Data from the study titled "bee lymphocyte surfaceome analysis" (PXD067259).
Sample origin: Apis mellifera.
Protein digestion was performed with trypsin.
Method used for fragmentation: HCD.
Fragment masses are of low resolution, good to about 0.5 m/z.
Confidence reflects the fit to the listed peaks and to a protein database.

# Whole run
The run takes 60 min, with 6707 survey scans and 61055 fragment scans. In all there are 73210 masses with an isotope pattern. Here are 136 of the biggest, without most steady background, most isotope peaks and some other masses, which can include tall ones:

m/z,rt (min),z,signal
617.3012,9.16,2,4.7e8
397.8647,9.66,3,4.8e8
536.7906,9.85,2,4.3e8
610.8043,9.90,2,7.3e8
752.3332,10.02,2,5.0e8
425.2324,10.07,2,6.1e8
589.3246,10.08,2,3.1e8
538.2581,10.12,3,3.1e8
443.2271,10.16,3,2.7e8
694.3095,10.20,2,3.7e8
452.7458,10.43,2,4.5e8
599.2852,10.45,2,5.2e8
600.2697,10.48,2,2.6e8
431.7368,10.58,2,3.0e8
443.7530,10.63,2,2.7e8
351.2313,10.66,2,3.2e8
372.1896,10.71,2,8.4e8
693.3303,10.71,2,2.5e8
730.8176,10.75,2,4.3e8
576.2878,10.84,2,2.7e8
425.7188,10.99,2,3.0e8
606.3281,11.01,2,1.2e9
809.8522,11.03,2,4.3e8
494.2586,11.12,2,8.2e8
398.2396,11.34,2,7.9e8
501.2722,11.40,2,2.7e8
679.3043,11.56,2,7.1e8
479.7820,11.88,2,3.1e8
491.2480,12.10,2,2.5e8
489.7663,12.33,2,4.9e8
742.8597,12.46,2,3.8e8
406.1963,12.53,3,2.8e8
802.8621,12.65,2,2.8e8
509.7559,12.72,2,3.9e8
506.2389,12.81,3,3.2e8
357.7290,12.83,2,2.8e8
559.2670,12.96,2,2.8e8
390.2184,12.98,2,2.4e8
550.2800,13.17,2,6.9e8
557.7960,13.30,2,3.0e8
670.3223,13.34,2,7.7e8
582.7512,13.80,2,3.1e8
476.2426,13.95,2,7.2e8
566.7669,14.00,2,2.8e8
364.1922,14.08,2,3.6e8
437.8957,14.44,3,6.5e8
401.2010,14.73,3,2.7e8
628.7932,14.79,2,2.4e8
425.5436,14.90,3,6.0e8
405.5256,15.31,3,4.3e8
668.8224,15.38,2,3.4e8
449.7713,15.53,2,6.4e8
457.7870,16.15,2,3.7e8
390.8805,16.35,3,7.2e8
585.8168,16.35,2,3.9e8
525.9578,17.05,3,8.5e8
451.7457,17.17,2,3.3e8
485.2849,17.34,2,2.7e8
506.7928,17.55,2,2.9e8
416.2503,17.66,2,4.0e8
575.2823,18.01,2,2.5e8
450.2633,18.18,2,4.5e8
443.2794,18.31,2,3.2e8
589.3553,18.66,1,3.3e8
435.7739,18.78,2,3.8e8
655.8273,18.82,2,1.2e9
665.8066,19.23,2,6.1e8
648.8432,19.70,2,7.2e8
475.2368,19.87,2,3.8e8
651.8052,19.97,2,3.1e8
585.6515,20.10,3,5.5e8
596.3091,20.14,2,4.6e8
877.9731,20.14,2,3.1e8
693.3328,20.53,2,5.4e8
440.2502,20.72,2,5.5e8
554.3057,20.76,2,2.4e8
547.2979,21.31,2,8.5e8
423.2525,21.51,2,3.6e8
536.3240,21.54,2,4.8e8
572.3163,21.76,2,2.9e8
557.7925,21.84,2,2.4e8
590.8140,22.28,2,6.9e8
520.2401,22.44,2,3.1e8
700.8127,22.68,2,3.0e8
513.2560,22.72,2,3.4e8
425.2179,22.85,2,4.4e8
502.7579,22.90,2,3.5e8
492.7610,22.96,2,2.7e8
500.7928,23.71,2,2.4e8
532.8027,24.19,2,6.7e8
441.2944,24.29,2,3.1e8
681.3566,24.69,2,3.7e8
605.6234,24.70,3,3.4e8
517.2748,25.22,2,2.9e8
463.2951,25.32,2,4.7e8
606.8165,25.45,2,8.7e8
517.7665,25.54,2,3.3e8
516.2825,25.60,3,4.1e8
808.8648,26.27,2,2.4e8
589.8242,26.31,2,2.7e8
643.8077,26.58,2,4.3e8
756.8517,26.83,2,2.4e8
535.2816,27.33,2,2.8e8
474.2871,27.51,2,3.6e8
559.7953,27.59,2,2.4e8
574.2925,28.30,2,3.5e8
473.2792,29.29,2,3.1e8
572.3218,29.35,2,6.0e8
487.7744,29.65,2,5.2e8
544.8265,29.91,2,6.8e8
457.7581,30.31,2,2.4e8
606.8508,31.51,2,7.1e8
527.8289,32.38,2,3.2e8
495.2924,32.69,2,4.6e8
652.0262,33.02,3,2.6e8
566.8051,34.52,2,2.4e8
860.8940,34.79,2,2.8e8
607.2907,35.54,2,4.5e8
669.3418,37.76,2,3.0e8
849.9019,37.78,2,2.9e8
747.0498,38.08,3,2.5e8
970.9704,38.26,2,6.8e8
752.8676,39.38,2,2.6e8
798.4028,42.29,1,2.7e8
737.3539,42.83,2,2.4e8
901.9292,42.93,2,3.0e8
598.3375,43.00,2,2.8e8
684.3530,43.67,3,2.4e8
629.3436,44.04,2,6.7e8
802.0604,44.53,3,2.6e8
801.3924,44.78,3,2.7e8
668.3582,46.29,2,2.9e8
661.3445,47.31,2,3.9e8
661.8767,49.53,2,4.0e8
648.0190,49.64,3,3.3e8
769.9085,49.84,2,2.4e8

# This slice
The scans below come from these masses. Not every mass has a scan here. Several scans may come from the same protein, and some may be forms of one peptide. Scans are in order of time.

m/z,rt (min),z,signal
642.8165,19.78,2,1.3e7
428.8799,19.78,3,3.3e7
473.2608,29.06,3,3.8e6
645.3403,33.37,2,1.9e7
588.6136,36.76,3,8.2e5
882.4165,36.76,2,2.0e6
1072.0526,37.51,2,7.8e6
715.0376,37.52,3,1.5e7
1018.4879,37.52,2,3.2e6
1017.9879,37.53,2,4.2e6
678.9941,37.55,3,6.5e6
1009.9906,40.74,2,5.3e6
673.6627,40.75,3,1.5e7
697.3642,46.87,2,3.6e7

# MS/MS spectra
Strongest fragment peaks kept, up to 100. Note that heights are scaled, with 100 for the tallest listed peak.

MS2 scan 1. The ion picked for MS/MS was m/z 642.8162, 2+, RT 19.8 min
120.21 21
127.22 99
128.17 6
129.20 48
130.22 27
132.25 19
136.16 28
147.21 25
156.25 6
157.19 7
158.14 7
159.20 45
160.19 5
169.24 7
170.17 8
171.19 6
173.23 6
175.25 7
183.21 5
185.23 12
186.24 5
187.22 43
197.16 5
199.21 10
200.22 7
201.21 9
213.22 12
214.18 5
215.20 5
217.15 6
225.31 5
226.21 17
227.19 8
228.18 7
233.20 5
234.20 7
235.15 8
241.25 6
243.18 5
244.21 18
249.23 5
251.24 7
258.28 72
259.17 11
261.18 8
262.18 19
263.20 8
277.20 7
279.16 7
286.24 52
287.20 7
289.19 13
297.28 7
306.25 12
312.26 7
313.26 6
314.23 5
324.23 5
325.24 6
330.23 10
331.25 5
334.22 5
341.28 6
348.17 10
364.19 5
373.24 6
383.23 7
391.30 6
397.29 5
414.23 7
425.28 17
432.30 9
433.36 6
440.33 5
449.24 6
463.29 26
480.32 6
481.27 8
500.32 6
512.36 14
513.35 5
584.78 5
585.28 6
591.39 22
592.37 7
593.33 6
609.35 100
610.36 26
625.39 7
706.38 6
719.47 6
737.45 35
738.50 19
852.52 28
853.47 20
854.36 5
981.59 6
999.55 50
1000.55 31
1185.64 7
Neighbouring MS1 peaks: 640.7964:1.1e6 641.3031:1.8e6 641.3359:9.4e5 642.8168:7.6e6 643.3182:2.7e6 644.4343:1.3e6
Proposed peptide: VWFDKPSYDK (99%)
Protein: Probable elongation factor 1-delta isoform X1 (409015, A0A7M7IGZ1)
Fragment annotation:
- 147.21: y1 +K
- 262.18: y2 +D
- 425.28: y3 +Y
- 512.36: y4 +S
- 609.35: y5 +P
- 737.45: y6 +K
- 852.52: y7 +D
- 999.55: y8 +F
- 500.32: y8++
- 1185.64: y9 +W
- 286.24: b2 +VW
- 129.20: y1-H2O
- 244.21: y2-H2O
- 591.39: y5-H2O
- 719.47: y6-H2O
- 981.59: y8-H2O
- 258.28: a2
- 120.21: Imm-F
- 136.16: Imm-Y
- 159.20: Imm-W
- 513.35: y4 13C
- 610.36: y5 13C
- 738.50: y6 13C
- 1000.55: y8 13C

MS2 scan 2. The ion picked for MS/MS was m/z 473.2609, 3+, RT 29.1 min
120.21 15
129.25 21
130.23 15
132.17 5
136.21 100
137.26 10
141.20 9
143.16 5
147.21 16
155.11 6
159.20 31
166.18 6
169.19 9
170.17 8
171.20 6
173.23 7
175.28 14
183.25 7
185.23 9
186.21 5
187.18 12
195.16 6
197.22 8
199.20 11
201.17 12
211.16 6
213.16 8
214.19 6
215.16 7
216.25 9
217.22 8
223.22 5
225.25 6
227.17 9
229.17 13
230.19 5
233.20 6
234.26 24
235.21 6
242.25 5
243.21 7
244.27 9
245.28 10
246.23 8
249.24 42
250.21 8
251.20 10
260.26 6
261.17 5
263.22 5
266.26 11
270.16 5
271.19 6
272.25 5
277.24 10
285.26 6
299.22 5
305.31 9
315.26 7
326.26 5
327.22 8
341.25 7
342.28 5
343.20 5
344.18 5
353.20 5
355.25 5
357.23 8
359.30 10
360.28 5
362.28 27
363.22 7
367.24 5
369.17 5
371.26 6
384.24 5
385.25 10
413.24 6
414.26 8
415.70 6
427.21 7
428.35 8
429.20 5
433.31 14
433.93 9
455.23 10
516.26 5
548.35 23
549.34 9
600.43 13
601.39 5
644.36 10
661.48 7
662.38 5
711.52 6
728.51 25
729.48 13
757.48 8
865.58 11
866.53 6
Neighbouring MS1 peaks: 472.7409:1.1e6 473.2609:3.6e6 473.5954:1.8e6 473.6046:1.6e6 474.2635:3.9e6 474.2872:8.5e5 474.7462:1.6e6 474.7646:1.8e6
Proposed peptide: KIETDGLLWGASK (99%)
Protein: Probable elongation factor 1-delta isoform X1 (409015, A0A7M7IGZ1)
Fragment annotation:
- 147.21: y1 +K
- 234.26: y2 +S
- 305.31: y3 +A
- 362.28: y4 +G
- 548.35: y5 +W
- 661.48: y6 +L
- 242.25: b2 +KI
- 371.26: b3 +E
- 644.36: b6 +TDG
- 757.48: b7 +L
- 129.25: y1-H2O
- 216.25: y2-H2O
- 455.23: b4-NH3
- 159.20: Imm-W
- 363.22: y4 13C
- 549.34: y5 13C

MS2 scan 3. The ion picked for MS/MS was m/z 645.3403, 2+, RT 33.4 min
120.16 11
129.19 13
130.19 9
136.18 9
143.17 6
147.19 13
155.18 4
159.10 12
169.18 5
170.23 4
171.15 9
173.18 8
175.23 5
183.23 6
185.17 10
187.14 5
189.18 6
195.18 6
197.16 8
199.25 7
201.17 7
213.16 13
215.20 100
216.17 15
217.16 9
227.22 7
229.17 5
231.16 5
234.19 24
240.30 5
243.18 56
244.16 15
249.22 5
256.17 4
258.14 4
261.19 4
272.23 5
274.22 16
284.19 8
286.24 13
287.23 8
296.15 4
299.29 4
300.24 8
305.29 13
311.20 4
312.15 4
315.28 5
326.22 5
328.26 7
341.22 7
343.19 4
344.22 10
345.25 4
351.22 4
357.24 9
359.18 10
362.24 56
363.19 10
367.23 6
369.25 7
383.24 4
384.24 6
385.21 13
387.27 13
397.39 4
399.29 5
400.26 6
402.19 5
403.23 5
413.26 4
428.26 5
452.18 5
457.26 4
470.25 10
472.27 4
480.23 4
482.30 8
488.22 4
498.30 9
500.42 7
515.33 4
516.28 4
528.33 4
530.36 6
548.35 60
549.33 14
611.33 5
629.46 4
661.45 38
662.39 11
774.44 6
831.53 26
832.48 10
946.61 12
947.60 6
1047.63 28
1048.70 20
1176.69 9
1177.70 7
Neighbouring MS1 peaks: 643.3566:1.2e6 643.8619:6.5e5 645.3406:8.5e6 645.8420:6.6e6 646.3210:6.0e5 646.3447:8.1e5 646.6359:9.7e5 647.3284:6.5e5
Relative to scan 2, the neutral mass is about 128.09 Da lighter. Shared peaks include that scan's y1, y2, y3, y4, y5 and y6. Moved by the same mass: scan 2's b3 to 243.18 (b2 here), b6 to 516.28 (b5 here), b7 to 629.46 (b6 here).
Proposed peptide: IETDGLLWGASK (99%)
Protein: Probable elongation factor 1-delta isoform X1 (409015, A0A7M7IGZ1)
Fragment annotation:
- 147.19: y1 +K
- 234.19: y2 +S
- 305.29: y3 +A
- 362.24: y4 +G
- 548.35: y5 +W
- 661.45: y6 +L
- 774.44: y7 +L
- 831.53: y8 +G
- 946.61: y9 +D
- 1047.63: y10 +T
- 1176.69: y11 +E
- 243.18: b2 +IE
- 344.22: b3 +T
- 516.28: b5 +DG
- 629.46: b6 +L
- 129.19: y1-H2O
- 530.36: y5-H2O
- 326.22: b3-H2O
- 498.30: b5-H2O
- 611.33: b6-H2O
- 215.20: a2
- 488.22: a5
- 159.10: Imm-W
- 363.19: y4 13C
- 549.33: y5 13C
- 662.39: y6 13C
- 832.48: y8 13C
- 947.60: y9 13C
- 1048.70: y10 13C
- 1177.70: y11 13C

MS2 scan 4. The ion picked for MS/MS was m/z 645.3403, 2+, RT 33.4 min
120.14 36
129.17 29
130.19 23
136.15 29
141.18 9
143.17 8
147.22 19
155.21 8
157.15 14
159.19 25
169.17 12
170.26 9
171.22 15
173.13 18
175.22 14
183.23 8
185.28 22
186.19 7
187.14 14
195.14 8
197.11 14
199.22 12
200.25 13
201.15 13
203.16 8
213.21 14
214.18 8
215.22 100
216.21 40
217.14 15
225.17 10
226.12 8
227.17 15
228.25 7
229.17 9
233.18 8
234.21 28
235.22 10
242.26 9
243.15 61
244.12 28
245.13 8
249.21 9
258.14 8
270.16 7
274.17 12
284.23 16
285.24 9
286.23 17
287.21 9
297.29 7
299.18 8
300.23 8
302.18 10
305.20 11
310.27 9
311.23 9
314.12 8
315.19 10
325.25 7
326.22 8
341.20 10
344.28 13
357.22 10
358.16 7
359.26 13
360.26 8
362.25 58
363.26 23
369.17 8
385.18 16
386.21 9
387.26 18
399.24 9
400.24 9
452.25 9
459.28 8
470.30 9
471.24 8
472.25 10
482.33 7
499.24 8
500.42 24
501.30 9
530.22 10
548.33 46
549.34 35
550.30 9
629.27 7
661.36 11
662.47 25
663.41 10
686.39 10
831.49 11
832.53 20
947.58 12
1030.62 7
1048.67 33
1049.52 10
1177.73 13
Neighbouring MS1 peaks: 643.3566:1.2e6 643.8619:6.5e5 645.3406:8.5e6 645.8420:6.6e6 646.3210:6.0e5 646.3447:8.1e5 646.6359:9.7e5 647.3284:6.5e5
Same precursor as scan 3 and at about the same time. Shared peaks include scan 3's b6, y1, y2, y3, y4, y5, y6 and y8.
Proposed peptide: IETDGLLWGASK (99%)
Protein: Probable elongation factor 1-delta isoform X1 (409015, A0A7M7IGZ1)
Fragment annotation:
- 147.22: y1 +K
- 234.21: y2 +S
- 305.20: y3 +A
- 362.25: y4 +G
- 548.33: y5 +W
- 661.36: y6 +L
- 831.49: y8 +GL
- 243.15: b2 +IE
- 344.28: b3 +T
- 459.28: b4 +D
- 629.27: b6 +GL
- 129.17: y1-H2O
- 1030.62: y10-NH3
- 225.17: b2-H2O
- 326.22: b3-H2O
- 499.24: b5-NH3
- 215.22: a2
- 159.19: Imm-W

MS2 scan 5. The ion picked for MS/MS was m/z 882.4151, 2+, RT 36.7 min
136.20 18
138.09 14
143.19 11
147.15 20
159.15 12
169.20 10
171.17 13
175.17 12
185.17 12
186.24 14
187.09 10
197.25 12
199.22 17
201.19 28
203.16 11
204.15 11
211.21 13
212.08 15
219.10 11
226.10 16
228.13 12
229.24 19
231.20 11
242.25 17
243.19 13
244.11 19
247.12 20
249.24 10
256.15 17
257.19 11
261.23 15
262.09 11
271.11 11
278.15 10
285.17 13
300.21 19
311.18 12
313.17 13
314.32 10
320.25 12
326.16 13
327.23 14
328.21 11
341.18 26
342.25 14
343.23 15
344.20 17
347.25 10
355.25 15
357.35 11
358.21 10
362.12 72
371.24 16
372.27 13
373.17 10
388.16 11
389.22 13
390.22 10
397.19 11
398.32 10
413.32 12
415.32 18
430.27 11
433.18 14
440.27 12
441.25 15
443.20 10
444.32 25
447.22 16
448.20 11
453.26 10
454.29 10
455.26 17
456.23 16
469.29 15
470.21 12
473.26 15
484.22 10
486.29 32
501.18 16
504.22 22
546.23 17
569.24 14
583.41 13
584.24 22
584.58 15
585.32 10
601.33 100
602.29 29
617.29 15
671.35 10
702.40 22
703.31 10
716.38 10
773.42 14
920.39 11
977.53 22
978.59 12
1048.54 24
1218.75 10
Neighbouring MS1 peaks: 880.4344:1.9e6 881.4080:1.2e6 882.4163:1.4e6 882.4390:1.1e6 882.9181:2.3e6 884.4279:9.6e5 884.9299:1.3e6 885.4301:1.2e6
Proposed peptide: MDDIAAVAGFATPNENK (99%)
Protein: Probable elongation factor 1-delta isoform X1 (409015, A0A7M7IGZ1)
Fragment annotation:
- 147.15: y1 +K
- 261.23: y2 +N
- 390.22: y3 +E
- 504.22: y4 +N
- 601.33: y5 +P
- 702.40: y6 +T
- 773.42: y7 +A
- 920.39: y8 +F
- 977.53: y9 +G
- 1048.54: y10 +A
- 1218.75: y12 +AV
- 247.12: b2 +MD
- 362.12: b3 +D
- 546.23: b5 +IA
- 617.29: b6 +A
- 716.38: b7 +V
- 486.29: y4-H2O
- 344.20: b3-H2O
- 219.10: a2
- 447.22: a4
- 602.29: y5 13C
- 703.31: y6 13C
- 978.59: y9 13C

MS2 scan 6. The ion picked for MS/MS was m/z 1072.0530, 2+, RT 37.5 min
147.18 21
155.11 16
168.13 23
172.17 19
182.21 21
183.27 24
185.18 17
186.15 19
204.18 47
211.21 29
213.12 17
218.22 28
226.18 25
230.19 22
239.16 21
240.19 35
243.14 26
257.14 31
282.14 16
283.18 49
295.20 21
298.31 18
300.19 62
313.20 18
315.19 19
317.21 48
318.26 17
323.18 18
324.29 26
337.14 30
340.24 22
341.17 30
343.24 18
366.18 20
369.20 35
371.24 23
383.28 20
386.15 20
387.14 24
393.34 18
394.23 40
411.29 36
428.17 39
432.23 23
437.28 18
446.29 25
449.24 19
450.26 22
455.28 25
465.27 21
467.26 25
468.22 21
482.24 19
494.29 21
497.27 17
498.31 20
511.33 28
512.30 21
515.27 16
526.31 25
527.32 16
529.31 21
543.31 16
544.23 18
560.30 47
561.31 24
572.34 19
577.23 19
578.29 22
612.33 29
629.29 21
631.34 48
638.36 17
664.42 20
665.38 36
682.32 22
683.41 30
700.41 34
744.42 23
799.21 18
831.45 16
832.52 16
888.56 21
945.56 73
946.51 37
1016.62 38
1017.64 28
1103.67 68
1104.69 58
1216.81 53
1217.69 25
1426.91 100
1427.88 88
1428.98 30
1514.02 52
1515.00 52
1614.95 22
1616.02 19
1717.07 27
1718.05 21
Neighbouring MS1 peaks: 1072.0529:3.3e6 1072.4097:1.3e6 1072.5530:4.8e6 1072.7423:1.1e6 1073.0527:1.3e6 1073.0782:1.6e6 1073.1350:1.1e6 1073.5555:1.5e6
Proposed peptide: GNQQTTSPILSAGGSLANEVAK (99%)
Protein: Probable elongation factor 1-delta isoform X1 (409015, A0A7M7IGZ1)
Fragment annotation:
- 147.18: y1 +K
- 218.22: y2 +A
- 317.21: y3 +V
- 446.29: y4 +E
- 560.30: y5 +N
- 631.34: y6 +A
- 744.42: y7 +L
- 831.45: y8 +S
- 888.56: y9 +G
- 945.56: y10 +G
- 1016.62: y11 +A
- 1103.67: y12 +S
- 1216.81: y13 +L
- 665.38: y14++ +I
- 1426.91: y15 +P
- 1514.02: y16 +S
- 1614.95: y17 +T
- 172.17: b2 +GN
- 300.19: b3 +Q
- 428.17: b4 +Q
- 529.31: b5 +T
- 155.11: b2-NH3
- 282.14: b3-H2O
- 283.18: b3-NH3
- 411.29: b4-NH3
- 511.33: b5-H2O
- 612.33: b6-H2O
- 700.41: b7-NH3
- 543.31: y5-NH3 or y12-H2O++
- 946.51: y10 13C
- 1017.64: y11 13C
- 1104.69: y12 13C
- 1217.69: y13 13C
- 1427.88: y15 13C
- 1515.00: y16 13C
- 1616.02: y17 13C

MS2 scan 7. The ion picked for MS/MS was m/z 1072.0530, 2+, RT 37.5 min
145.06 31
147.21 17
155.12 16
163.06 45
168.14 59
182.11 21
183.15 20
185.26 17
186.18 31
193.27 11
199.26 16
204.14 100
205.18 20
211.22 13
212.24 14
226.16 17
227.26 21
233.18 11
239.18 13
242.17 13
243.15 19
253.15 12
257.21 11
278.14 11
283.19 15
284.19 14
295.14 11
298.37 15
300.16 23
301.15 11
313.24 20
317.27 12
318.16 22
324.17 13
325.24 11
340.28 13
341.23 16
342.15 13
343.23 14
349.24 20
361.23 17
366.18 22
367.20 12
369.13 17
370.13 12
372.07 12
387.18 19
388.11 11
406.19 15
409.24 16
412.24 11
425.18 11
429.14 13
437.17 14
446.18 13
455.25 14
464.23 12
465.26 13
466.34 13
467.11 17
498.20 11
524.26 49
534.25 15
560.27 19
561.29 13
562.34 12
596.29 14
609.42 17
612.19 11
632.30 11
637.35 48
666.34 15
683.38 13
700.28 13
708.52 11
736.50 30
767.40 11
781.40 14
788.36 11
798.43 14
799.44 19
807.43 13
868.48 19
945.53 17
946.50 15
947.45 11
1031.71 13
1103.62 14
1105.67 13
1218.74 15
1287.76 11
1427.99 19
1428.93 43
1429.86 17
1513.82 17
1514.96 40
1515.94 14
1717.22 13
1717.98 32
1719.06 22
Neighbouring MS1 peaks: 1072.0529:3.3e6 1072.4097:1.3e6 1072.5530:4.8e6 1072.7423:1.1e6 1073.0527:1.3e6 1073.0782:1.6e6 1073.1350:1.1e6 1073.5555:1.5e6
The same precursor as scan 6 and at about the same time. Recurring here: scan 6's b3, y1, y3, y4, y5, y10, y12 and y16.
Proposed peptide: GNQQTTSPILSAGGSLANEVAK (90%)
Protein: Probable elongation factor 1-delta isoform X1 (409015, A0A7M7IGZ1)
Fragment annotation:
- 147.21: y1 +K
- 317.27: y3 +VA
- 446.18: y4 +E
- 560.27: y5 +N
- 945.53: y10
- 1103.62: y12 +SA
- 1513.82: y16
- 300.16: b3 +GNQ
- 429.14: y4-NH3
- 155.12: b2-NH3
- 283.19: b3-NH3
- 612.19: b6-H2O
- 700.28: b7-NH3

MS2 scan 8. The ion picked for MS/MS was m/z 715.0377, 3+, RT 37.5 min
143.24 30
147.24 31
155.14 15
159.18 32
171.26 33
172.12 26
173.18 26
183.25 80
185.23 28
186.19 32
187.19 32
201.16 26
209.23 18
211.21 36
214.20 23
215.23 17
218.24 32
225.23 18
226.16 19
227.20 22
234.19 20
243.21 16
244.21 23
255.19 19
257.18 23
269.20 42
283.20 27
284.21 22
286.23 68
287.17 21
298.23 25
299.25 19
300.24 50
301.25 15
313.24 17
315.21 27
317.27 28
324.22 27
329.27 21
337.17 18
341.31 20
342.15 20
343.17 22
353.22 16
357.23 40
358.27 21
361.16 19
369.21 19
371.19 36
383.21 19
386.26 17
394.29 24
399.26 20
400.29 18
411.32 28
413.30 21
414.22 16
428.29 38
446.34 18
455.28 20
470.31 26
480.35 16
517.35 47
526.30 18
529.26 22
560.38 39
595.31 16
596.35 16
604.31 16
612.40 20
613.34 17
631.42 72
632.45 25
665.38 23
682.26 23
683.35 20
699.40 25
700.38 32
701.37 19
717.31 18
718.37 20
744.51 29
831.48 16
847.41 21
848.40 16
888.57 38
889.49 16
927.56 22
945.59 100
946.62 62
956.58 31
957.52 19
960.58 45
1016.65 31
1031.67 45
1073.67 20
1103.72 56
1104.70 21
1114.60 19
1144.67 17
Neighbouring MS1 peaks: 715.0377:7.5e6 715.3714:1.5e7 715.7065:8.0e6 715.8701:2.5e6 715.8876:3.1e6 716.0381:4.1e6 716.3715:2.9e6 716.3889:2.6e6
The same neutral mass as scan 6, at another charge and at about the same time. Recurring here: that scan's y6, y7, y8, y9, y10, y11, y12 and y14++.
Proposed peptide: GNQQTTSPILSAGGSLANEVAK (99%)
Protein: Probable elongation factor 1-delta isoform X1 (409015, A0A7M7IGZ1)
Fragment annotation:
- 147.24: y1 +K
- 218.24: y2 +A
- 317.27: y3 +V
- 159.18: y3++
- 446.34: y4 +E
- 560.38: y5 +N
- 631.42: y6 +A
- 744.51: y7 +L
- 831.48: y8 +S
- 888.57: y9 +G
- 945.59: y10 +G
- 1016.65: y11 +A
- 1103.72: y12 +S
- 665.38: y14++ +IL
- 300.24: b3 +GNQ
- 428.29: b4 +Q
- 529.26: b5 +T
- 717.31: b7 +TS
- 927.56: b9 +PI
- 201.16: y2-NH3
- 155.14: b2-NH3
- 283.20: b3-NH3
- 612.40: b6-H2O
- 699.40: b7-H2O
- 700.38: b15++ or b7-NH3
- 632.45: y6 13C
- 889.49: y9 13C
- 946.62: y10 13C
- 1104.70: y12 13C

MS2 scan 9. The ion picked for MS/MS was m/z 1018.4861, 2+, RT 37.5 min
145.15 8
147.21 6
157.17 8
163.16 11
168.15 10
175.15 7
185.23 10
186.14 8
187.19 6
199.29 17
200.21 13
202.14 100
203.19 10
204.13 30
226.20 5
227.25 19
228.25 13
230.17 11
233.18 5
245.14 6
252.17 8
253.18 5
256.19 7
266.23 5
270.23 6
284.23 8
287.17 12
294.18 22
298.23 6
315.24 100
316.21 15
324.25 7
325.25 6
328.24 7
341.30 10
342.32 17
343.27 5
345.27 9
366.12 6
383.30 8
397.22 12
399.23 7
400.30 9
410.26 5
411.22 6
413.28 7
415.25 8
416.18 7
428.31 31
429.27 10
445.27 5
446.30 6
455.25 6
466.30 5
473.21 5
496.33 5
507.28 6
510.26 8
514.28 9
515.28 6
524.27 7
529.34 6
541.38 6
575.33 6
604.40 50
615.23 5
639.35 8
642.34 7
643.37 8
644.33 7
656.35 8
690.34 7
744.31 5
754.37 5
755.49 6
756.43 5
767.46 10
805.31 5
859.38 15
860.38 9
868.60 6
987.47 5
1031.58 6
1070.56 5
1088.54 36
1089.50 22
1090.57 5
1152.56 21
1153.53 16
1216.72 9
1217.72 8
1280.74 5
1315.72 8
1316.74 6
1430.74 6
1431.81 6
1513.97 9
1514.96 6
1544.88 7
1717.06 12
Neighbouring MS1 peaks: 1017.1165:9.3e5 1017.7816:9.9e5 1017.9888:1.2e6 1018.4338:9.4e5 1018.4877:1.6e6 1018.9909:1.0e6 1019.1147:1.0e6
Proposed peptide: SNIILDVKPWDDETDM(+15.99)K picked at isotope +1 (99%)
Protein: Probable elongation factor 1-delta isoform X1 (409015, A0A7M7IGZ1)
Fragment annotation:
- 147.21: y1 +K
- 294.18: y2 +M(+15.99)
- 510.26: y4 +TD
- 754.37: y6 +DE
- 1152.56: y9 +PWD
- 1280.74: y10 +K
- 202.14: b2 +SN
- 315.24: b3 +I
- 428.31: b4 +I
- 541.38: b5 +L
- 656.35: b6 +D
- 755.49: b7 +V
- 185.23: b2-NH3
- 298.23: b3-NH3
- 410.26: b4-H2O
- 411.22: b4-NH3
- 524.27: b5-NH3
- 287.17: a3
- 400.30: a4
- 429.27: b4 13C
- 1153.53: y9 13C

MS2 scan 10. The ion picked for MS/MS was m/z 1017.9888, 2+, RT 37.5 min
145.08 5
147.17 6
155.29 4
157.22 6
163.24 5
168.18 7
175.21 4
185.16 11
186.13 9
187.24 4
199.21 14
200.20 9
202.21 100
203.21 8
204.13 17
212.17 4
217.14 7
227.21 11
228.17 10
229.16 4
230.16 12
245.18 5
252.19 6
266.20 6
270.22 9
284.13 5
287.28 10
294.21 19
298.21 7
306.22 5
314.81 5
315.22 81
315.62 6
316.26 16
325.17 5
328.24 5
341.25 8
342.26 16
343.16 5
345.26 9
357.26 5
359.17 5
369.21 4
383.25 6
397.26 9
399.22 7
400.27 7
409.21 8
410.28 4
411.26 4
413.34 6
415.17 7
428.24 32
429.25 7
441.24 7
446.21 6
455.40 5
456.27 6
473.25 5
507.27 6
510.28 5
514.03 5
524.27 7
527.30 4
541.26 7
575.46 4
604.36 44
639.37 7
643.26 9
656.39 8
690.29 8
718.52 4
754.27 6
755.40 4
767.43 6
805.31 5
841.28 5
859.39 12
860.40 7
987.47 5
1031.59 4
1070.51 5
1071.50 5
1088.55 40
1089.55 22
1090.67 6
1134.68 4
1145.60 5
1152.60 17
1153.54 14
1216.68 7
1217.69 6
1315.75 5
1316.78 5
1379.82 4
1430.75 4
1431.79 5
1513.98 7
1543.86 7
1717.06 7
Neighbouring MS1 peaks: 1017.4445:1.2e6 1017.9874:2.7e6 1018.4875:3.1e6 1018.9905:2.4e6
Proposed peptide: SNIILDVKPWDDETDM(+15.99)K (99%)
Protein: Probable elongation factor 1-delta isoform X1 (409015, A0A7M7IGZ1)
Fragment annotation:
- 147.17: y1 +K
- 294.21: y2 +M(+15.99)
- 409.21: y3 +D
- 510.28: y4 +T
- 754.27: y6 +DE
- 1152.60: y9 +PWD
- 202.21: b2 +SN
- 315.22: b3 +I
- 428.24: b4 +I
- 541.26: b5 +L
- 656.39: b6 +D
- 185.16: b2-NH3
- 298.21: b3-NH3
- 524.27: b5-NH3
- 287.28: a3
- 429.25: b4 13C
- 1153.54: y9 13C

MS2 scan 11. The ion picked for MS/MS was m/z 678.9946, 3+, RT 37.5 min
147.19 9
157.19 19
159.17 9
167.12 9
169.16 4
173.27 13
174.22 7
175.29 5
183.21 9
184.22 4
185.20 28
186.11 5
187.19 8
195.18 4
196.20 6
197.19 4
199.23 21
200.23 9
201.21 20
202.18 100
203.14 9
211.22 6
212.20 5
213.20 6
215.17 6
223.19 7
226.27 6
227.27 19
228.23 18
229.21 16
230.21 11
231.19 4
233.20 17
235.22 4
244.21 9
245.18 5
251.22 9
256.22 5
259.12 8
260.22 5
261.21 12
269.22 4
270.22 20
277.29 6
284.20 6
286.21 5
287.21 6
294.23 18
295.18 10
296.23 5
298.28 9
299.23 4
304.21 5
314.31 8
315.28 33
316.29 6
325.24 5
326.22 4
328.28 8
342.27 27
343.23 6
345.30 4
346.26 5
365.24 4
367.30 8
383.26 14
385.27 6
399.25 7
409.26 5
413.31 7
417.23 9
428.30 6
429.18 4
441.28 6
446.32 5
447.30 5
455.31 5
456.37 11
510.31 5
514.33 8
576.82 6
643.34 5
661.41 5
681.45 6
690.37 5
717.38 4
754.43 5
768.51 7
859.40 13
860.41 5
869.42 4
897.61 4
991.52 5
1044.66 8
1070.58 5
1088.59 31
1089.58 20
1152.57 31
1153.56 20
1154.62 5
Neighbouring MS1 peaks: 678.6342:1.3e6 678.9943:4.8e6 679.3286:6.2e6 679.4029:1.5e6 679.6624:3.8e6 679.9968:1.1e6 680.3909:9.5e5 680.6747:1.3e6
Same neutral mass as scan 10, at another charge and at about the same time. Recurring here: that scan's b2, b3, b4, y1, y2, y3, y4 and y9.
Proposed peptide: SNIILDVKPWDDETDM(+15.99)K (99%)
Protein: Probable elongation factor 1-delta isoform X1 (409015, A0A7M7IGZ1)
Fragment annotation:
- 147.19: y1 +K
- 294.23: y2 +M(+15.99)
- 409.26: y3 +D
- 510.31: y4 +T
- 869.42: y7 +DDE
- 1152.57: y9 +PW
- 576.82: y9++
- 202.18: b2 +SN
- 315.28: b3 +I
- 428.30: b4 +I
- 185.20: b2-NH3
- 298.28: b3-NH3
- 287.21: a3
- 159.17: Imm-W
- 1153.56: y9 13C

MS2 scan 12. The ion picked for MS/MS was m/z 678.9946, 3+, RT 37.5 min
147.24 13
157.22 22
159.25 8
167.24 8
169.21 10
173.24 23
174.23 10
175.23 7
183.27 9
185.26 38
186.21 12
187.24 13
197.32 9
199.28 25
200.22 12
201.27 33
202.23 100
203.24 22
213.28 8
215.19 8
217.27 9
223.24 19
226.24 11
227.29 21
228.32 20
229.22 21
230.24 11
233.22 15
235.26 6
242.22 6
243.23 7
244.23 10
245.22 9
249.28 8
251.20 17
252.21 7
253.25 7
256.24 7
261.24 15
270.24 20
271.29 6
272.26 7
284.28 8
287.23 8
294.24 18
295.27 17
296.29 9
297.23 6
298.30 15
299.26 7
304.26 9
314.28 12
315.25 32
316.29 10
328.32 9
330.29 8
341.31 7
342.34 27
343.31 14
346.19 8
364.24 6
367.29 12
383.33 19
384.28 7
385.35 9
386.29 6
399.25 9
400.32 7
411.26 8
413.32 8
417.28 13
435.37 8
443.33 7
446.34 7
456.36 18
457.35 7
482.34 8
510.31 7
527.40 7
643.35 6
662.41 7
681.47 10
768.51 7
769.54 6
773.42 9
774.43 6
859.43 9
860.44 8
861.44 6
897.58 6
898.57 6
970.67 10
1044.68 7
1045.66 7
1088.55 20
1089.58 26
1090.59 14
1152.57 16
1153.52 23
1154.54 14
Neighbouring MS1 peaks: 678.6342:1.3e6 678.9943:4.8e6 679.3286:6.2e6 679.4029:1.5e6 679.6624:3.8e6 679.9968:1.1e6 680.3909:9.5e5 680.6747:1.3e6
Same precursor as scan 11 and at about the same time. The peaks in common include scan 11's b2, b3, y1, y2, y4 and y9.
Proposed peptide: SNIILDVKPWDDETDM(+15.99)K (90%)
Protein: Probable elongation factor 1-delta isoform X1 (409015, A0A7M7IGZ1)
Fragment annotation:
- 147.24: y1 +K
- 294.24: y2 +M(+15.99)
- 510.31: y4 +TD
- 435.37: y7++ +DDE
- 1152.57: y9 +PW
- 202.23: b2 +SN
- 315.25: b3 +I
- 185.26: b2-NH3
- 298.30: b3-NH3
- 411.26: b4-NH3
- 287.23: a3
- 159.25: Imm-W

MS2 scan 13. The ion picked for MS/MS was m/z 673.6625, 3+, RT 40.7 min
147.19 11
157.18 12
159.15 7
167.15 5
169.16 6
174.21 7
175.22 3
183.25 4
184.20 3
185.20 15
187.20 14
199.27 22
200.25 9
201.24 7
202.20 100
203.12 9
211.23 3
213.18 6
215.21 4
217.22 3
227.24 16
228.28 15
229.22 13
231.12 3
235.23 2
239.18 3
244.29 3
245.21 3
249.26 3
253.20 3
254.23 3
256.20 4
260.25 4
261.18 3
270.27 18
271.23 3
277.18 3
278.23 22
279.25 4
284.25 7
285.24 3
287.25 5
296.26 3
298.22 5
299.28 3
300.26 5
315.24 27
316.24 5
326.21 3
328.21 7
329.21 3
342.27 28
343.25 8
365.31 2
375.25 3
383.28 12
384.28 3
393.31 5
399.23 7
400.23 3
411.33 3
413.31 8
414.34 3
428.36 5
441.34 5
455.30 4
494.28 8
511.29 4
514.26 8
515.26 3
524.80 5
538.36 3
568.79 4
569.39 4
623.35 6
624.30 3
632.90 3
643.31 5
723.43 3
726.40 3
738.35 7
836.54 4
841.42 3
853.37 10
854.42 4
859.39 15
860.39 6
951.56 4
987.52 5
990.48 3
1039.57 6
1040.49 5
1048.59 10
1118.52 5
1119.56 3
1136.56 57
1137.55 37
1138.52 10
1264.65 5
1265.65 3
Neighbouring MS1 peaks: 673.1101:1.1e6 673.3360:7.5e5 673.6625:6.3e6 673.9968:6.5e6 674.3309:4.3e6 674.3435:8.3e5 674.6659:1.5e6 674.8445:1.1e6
Compared with scan 11, the neutral mass is about 16.00 Da lighter. The peaks in common include scan 11's b2, b3, b4 and y1. Moved by the same mass: that scan's y2 to 278.23, y3 to 393.31, y4 to 494.28, y7 to 853.37, y9 to 1136.56.
Proposed peptide: SNIILDVKPWDDETDMK (99%)
Protein: Probable elongation factor 1-delta isoform X1 (409015, A0A7M7IGZ1)
Fragment annotation:
- 147.19: y1 +K
- 278.23: y2 +M
- 393.31: y3 +D
- 494.28: y4 +T
- 623.35: y5 +E
- 738.35: y6 +D
- 853.37: y7 +D
- 1039.57: y8 +W
- 1136.56: y9 +P
- 568.79: y9++
- 1264.65: y10 +K
- 202.20: b2 +SN
- 315.24: b3 +I
- 428.36: b4 +I
- 260.25: y2-H2O
- 375.25: y3-H2O
- 185.20: b2-NH3
- 298.22: b3-NH3
- 411.33: b4-NH3
- 174.21: a2
- 287.25: a3
- 159.15: Imm-W
- 624.30: y5 13C
- 854.42: y7 13C
- 1040.49: y8 13C
- 1137.55: y9 13C
- 1265.65: y10 13C

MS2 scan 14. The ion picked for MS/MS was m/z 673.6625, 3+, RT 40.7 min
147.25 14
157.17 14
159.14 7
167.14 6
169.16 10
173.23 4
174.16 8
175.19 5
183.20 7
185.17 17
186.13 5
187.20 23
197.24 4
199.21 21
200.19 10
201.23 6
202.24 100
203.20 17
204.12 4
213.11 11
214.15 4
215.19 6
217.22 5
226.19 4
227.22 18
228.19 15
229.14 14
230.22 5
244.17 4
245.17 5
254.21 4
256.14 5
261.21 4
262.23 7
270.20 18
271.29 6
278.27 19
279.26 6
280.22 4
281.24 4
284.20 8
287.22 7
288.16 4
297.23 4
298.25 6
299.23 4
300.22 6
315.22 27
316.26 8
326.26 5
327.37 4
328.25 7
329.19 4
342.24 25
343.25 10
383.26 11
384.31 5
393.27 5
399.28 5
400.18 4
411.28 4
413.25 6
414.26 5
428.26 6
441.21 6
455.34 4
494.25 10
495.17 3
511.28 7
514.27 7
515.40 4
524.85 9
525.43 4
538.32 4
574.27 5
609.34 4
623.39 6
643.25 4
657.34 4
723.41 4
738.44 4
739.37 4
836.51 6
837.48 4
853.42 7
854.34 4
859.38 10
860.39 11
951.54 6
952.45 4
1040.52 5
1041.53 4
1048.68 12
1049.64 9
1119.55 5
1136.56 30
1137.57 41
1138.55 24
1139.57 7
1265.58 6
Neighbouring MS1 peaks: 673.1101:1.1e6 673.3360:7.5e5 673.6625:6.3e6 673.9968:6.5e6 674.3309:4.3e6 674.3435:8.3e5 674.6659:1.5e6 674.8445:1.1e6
The same precursor as scan 13 and at about the same time. Shared peaks include scan 13's y1, y2, y3, y4, y5, y6, y7 and y9.
Proposed peptide: SNIILDVKPWDDETDMK (99%)
Protein: Probable elongation factor 1-delta isoform X1 (409015, A0A7M7IGZ1)
Fragment annotation:
- 147.25: y1 +K
- 278.27: y2 +M
- 393.27: y3 +D
- 494.25: y4 +T
- 623.39: y5 +E
- 738.44: y6 +D
- 853.42: y7 +D
- 1136.56: y9 +PW
- 202.24: b2 +SN
- 315.22: b3 +I
- 428.26: b4 +I
- 261.21: y2-NH3
- 185.17: b2-NH3
- 297.23: b3-H2O
- 298.25: b3-NH3
- 411.28: b4-NH3
- 174.16: a2
- 159.14: Imm-W
- 495.17: y4 13C
- 854.34: y7 13C

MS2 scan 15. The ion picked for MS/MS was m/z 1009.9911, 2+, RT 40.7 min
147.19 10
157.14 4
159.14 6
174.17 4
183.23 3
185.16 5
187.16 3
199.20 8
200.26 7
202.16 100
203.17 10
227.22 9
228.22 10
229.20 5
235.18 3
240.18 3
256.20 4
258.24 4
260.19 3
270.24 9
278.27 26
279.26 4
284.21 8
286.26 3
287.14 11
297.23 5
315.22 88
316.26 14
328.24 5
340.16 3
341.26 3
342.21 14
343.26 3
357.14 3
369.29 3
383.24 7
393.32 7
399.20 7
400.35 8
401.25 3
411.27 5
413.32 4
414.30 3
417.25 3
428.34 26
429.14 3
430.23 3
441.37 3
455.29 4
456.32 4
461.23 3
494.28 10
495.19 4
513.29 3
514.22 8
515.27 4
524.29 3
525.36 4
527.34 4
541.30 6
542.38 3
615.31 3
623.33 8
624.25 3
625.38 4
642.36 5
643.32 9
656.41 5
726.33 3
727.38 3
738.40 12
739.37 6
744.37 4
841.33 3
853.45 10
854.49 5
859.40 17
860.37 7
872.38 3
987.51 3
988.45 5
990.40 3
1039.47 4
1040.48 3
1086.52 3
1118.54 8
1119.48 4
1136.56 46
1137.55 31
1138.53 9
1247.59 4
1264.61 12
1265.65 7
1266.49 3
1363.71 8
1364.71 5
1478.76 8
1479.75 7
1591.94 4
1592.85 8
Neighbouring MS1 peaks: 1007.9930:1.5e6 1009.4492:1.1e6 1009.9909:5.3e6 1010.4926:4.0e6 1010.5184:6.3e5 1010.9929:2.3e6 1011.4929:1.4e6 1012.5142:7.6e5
The same neutral mass as scan 13, in a different charge state and at about the same time. Recurring here: that scan's y3, y4, y5, y6, y7, y8, y9 and y10.
Proposed peptide: SNIILDVKPWDDETDMK (99%)
Protein: Probable elongation factor 1-delta isoform X1 (409015, A0A7M7IGZ1)
Fragment annotation:
- 147.19: y1 +K
- 278.27: y2 +M
- 393.32: y3 +D
- 494.28: y4 +T
- 623.33: y5 +E
- 738.40: y6 +D
- 853.45: y7 +D
- 1039.47: y8 +W
- 1136.56: y9 +P
- 1264.61: y10 +K
- 1363.71: y11 +V
- 1478.76: y12 +D
- 1591.94: y13 +L
- 202.16: b2 +SN
- 315.22: b3 +I
- 428.34: b4 +I
- 656.41: b6 +LD
- 260.19: y2-H2O
- 1118.54: y9-H2O
- 1247.59: y10-NH3
- 185.16: b2-NH3
- 297.23: b3-H2O
- 411.27: b4-NH3
- 524.29: b5-NH3
- 174.17: a2
- 287.14: a3
- 400.35: a4
- 159.14: Imm-W
- 429.14: b4 13C
- 495.19: y4 13C
- 624.25: y5 13C
- 739.37: y6 13C
- 854.49: y7 13C
- 1040.48: y8 13C
- 1137.55: y9 13C
- 1265.65: y10 13C
- 1364.71: y11 13C
- 1479.75: y12 13C

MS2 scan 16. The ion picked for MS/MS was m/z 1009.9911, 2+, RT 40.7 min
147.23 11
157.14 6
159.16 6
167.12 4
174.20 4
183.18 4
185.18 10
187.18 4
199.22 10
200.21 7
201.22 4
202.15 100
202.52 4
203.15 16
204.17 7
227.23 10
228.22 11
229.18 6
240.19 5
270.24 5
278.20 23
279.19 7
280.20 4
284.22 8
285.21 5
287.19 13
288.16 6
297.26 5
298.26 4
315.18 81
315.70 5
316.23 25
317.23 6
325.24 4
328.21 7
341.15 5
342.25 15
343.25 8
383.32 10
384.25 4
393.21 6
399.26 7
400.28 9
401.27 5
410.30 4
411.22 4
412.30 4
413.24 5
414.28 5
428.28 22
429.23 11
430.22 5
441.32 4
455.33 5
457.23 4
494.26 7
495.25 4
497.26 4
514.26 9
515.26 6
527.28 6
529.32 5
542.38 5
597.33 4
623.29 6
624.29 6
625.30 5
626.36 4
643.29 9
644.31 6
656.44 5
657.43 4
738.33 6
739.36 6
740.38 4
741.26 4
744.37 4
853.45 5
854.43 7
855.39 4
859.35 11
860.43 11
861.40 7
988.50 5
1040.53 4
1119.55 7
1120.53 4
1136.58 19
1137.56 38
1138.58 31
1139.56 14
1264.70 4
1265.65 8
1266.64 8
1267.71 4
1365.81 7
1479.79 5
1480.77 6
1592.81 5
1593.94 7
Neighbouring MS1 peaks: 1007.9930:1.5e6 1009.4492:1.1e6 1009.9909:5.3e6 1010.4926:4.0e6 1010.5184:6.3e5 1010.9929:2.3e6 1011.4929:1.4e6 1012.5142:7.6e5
The same precursor as scan 15 and at about the same time. The peaks in common include scan 15's y1, y2, y3, y4, y5, y6, y7 and y9.
Proposed peptide: SNIILDVKPWDDETDMK (99%)
Protein: Probable elongation factor 1-delta isoform X1 (409015, A0A7M7IGZ1)
Fragment annotation:
- 147.23: y1 +K
- 278.20: y2 +M
- 393.21: y3 +D
- 494.26: y4 +T
- 623.29: y5 +E
- 738.33: y6 +D
- 853.45: y7 +D
- 1136.58: y9 +PW
- 202.15: b2 +SN
- 315.18: b3 +I
- 428.28: b4 +I
- 656.44: b6 +LD
- 1119.55: y9-NH3
- 185.18: b2-NH3
- 297.26: b3-H2O
- 410.30: b4-H2O
- 411.22: b4-NH3
- 174.20: a2
- 287.19: a3
- 400.28: a4
- 159.16: Imm-W
- 1120.53: y9-NH3 13C

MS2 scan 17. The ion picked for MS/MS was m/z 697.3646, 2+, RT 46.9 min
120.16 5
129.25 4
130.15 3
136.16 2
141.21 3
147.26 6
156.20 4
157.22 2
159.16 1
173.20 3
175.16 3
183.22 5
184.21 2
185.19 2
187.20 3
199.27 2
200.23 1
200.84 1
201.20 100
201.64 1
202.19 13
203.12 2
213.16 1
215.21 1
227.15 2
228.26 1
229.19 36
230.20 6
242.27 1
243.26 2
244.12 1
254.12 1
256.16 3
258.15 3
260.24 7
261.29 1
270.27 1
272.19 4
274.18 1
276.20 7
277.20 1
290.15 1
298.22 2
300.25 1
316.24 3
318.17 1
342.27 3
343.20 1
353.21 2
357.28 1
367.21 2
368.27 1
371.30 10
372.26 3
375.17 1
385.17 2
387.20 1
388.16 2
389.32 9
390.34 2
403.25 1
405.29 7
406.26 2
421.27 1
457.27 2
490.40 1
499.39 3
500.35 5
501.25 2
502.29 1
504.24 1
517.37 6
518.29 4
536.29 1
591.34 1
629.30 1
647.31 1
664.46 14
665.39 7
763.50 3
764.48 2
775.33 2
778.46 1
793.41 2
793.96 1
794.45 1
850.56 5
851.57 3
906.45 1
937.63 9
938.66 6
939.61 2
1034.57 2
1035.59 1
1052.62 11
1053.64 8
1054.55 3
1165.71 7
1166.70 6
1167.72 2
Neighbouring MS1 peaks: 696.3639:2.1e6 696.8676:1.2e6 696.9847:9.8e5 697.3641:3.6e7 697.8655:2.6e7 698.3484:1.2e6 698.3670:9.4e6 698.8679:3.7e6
Proposed peptide: DILDSSVFQELK (99%)
Protein: Probable elongation factor 1-delta isoform X1 (409015, A0A7M7IGZ1)
Fragment annotation:
- 147.26: y1 +K
- 260.24: y2 +L
- 389.32: y3 +E
- 517.37: y4 +Q
- 664.46: y5 +F
- 763.50: y6 +V
- 850.56: y7 +S
- 937.63: y8 +S
- 1052.62: y9 +D
- 1165.71: y10 +L
- 229.19: b2 +DI
- 342.27: b3 +L
- 457.27: b4 +D
- 129.25: y1-H2O
- 371.30: y3-H2O
- 499.39: y4-H2O
- 500.35: y4-NH3
- 201.20: a2
- 120.16: Imm-F
- 390.34: y3 13C
- 501.25: y4-NH3 13C
- 665.39: y5 13C
- 851.57: y7 13C
- 938.66: y8 13C
- 1053.64: y9 13C
- 1166.70: y10 13C

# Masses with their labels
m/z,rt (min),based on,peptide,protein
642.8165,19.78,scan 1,VWFDKPSYDK,Probable elongation factor 1-delta isoform X1 (A0A7M7IGZ1)
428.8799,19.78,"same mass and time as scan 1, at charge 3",VWFDKPSYDK,Probable elongation factor 1-delta isoform X1 (A0A7M7IGZ1)
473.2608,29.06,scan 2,KIETDGLLWGASK,Probable elongation factor 1-delta isoform X1 (A0A7M7IGZ1)
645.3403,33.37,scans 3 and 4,IETDGLLWGASK,Probable elongation factor 1-delta isoform X1 (A0A7M7IGZ1)
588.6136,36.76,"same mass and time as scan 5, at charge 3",MDDIAAVAGFATPNENK,Probable elongation factor 1-delta isoform X1 (A0A7M7IGZ1)
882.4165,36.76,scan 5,MDDIAAVAGFATPNENK,Probable elongation factor 1-delta isoform X1 (A0A7M7IGZ1)
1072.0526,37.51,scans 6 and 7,GNQQTTSPILSAGGSLANEVAK,Probable elongation factor 1-delta isoform X1 (A0A7M7IGZ1)
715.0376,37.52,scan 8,GNQQTTSPILSAGGSLANEVAK,Probable elongation factor 1-delta isoform X1 (A0A7M7IGZ1)
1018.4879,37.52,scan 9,SNIILDVKPWDDETDM(+15.99)K picked at isotope +1,Probable elongation factor 1-delta isoform X1 (A0A7M7IGZ1)
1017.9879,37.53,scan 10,SNIILDVKPWDDETDM(+15.99)K,Probable elongation factor 1-delta isoform X1 (A0A7M7IGZ1)
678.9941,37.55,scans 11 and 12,SNIILDVKPWDDETDM(+15.99)K,Probable elongation factor 1-delta isoform X1 (A0A7M7IGZ1)
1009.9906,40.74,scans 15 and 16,SNIILDVKPWDDETDMK,Probable elongation factor 1-delta isoform X1 (A0A7M7IGZ1)
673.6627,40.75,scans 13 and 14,SNIILDVKPWDDETDMK,Probable elongation factor 1-delta isoform X1 (A0A7M7IGZ1)
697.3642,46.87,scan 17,DILDSSVFQELK,Probable elongation factor 1-delta isoform X1 (A0A7M7IGZ1)

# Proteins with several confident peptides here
- Scans 1, 2, 3, 4, 5, 6, 7, 8, 9, 10, 11, 12, 13, 14, 15, 16 and 17: 7 peptides of Probable elongation factor 1-delta isoform X1 (409015, A0A7M7IGZ1). These scans cover residues 11-20, 190-211, 223-239, 241-252, 341-357 and 365-377 of its 426 residues.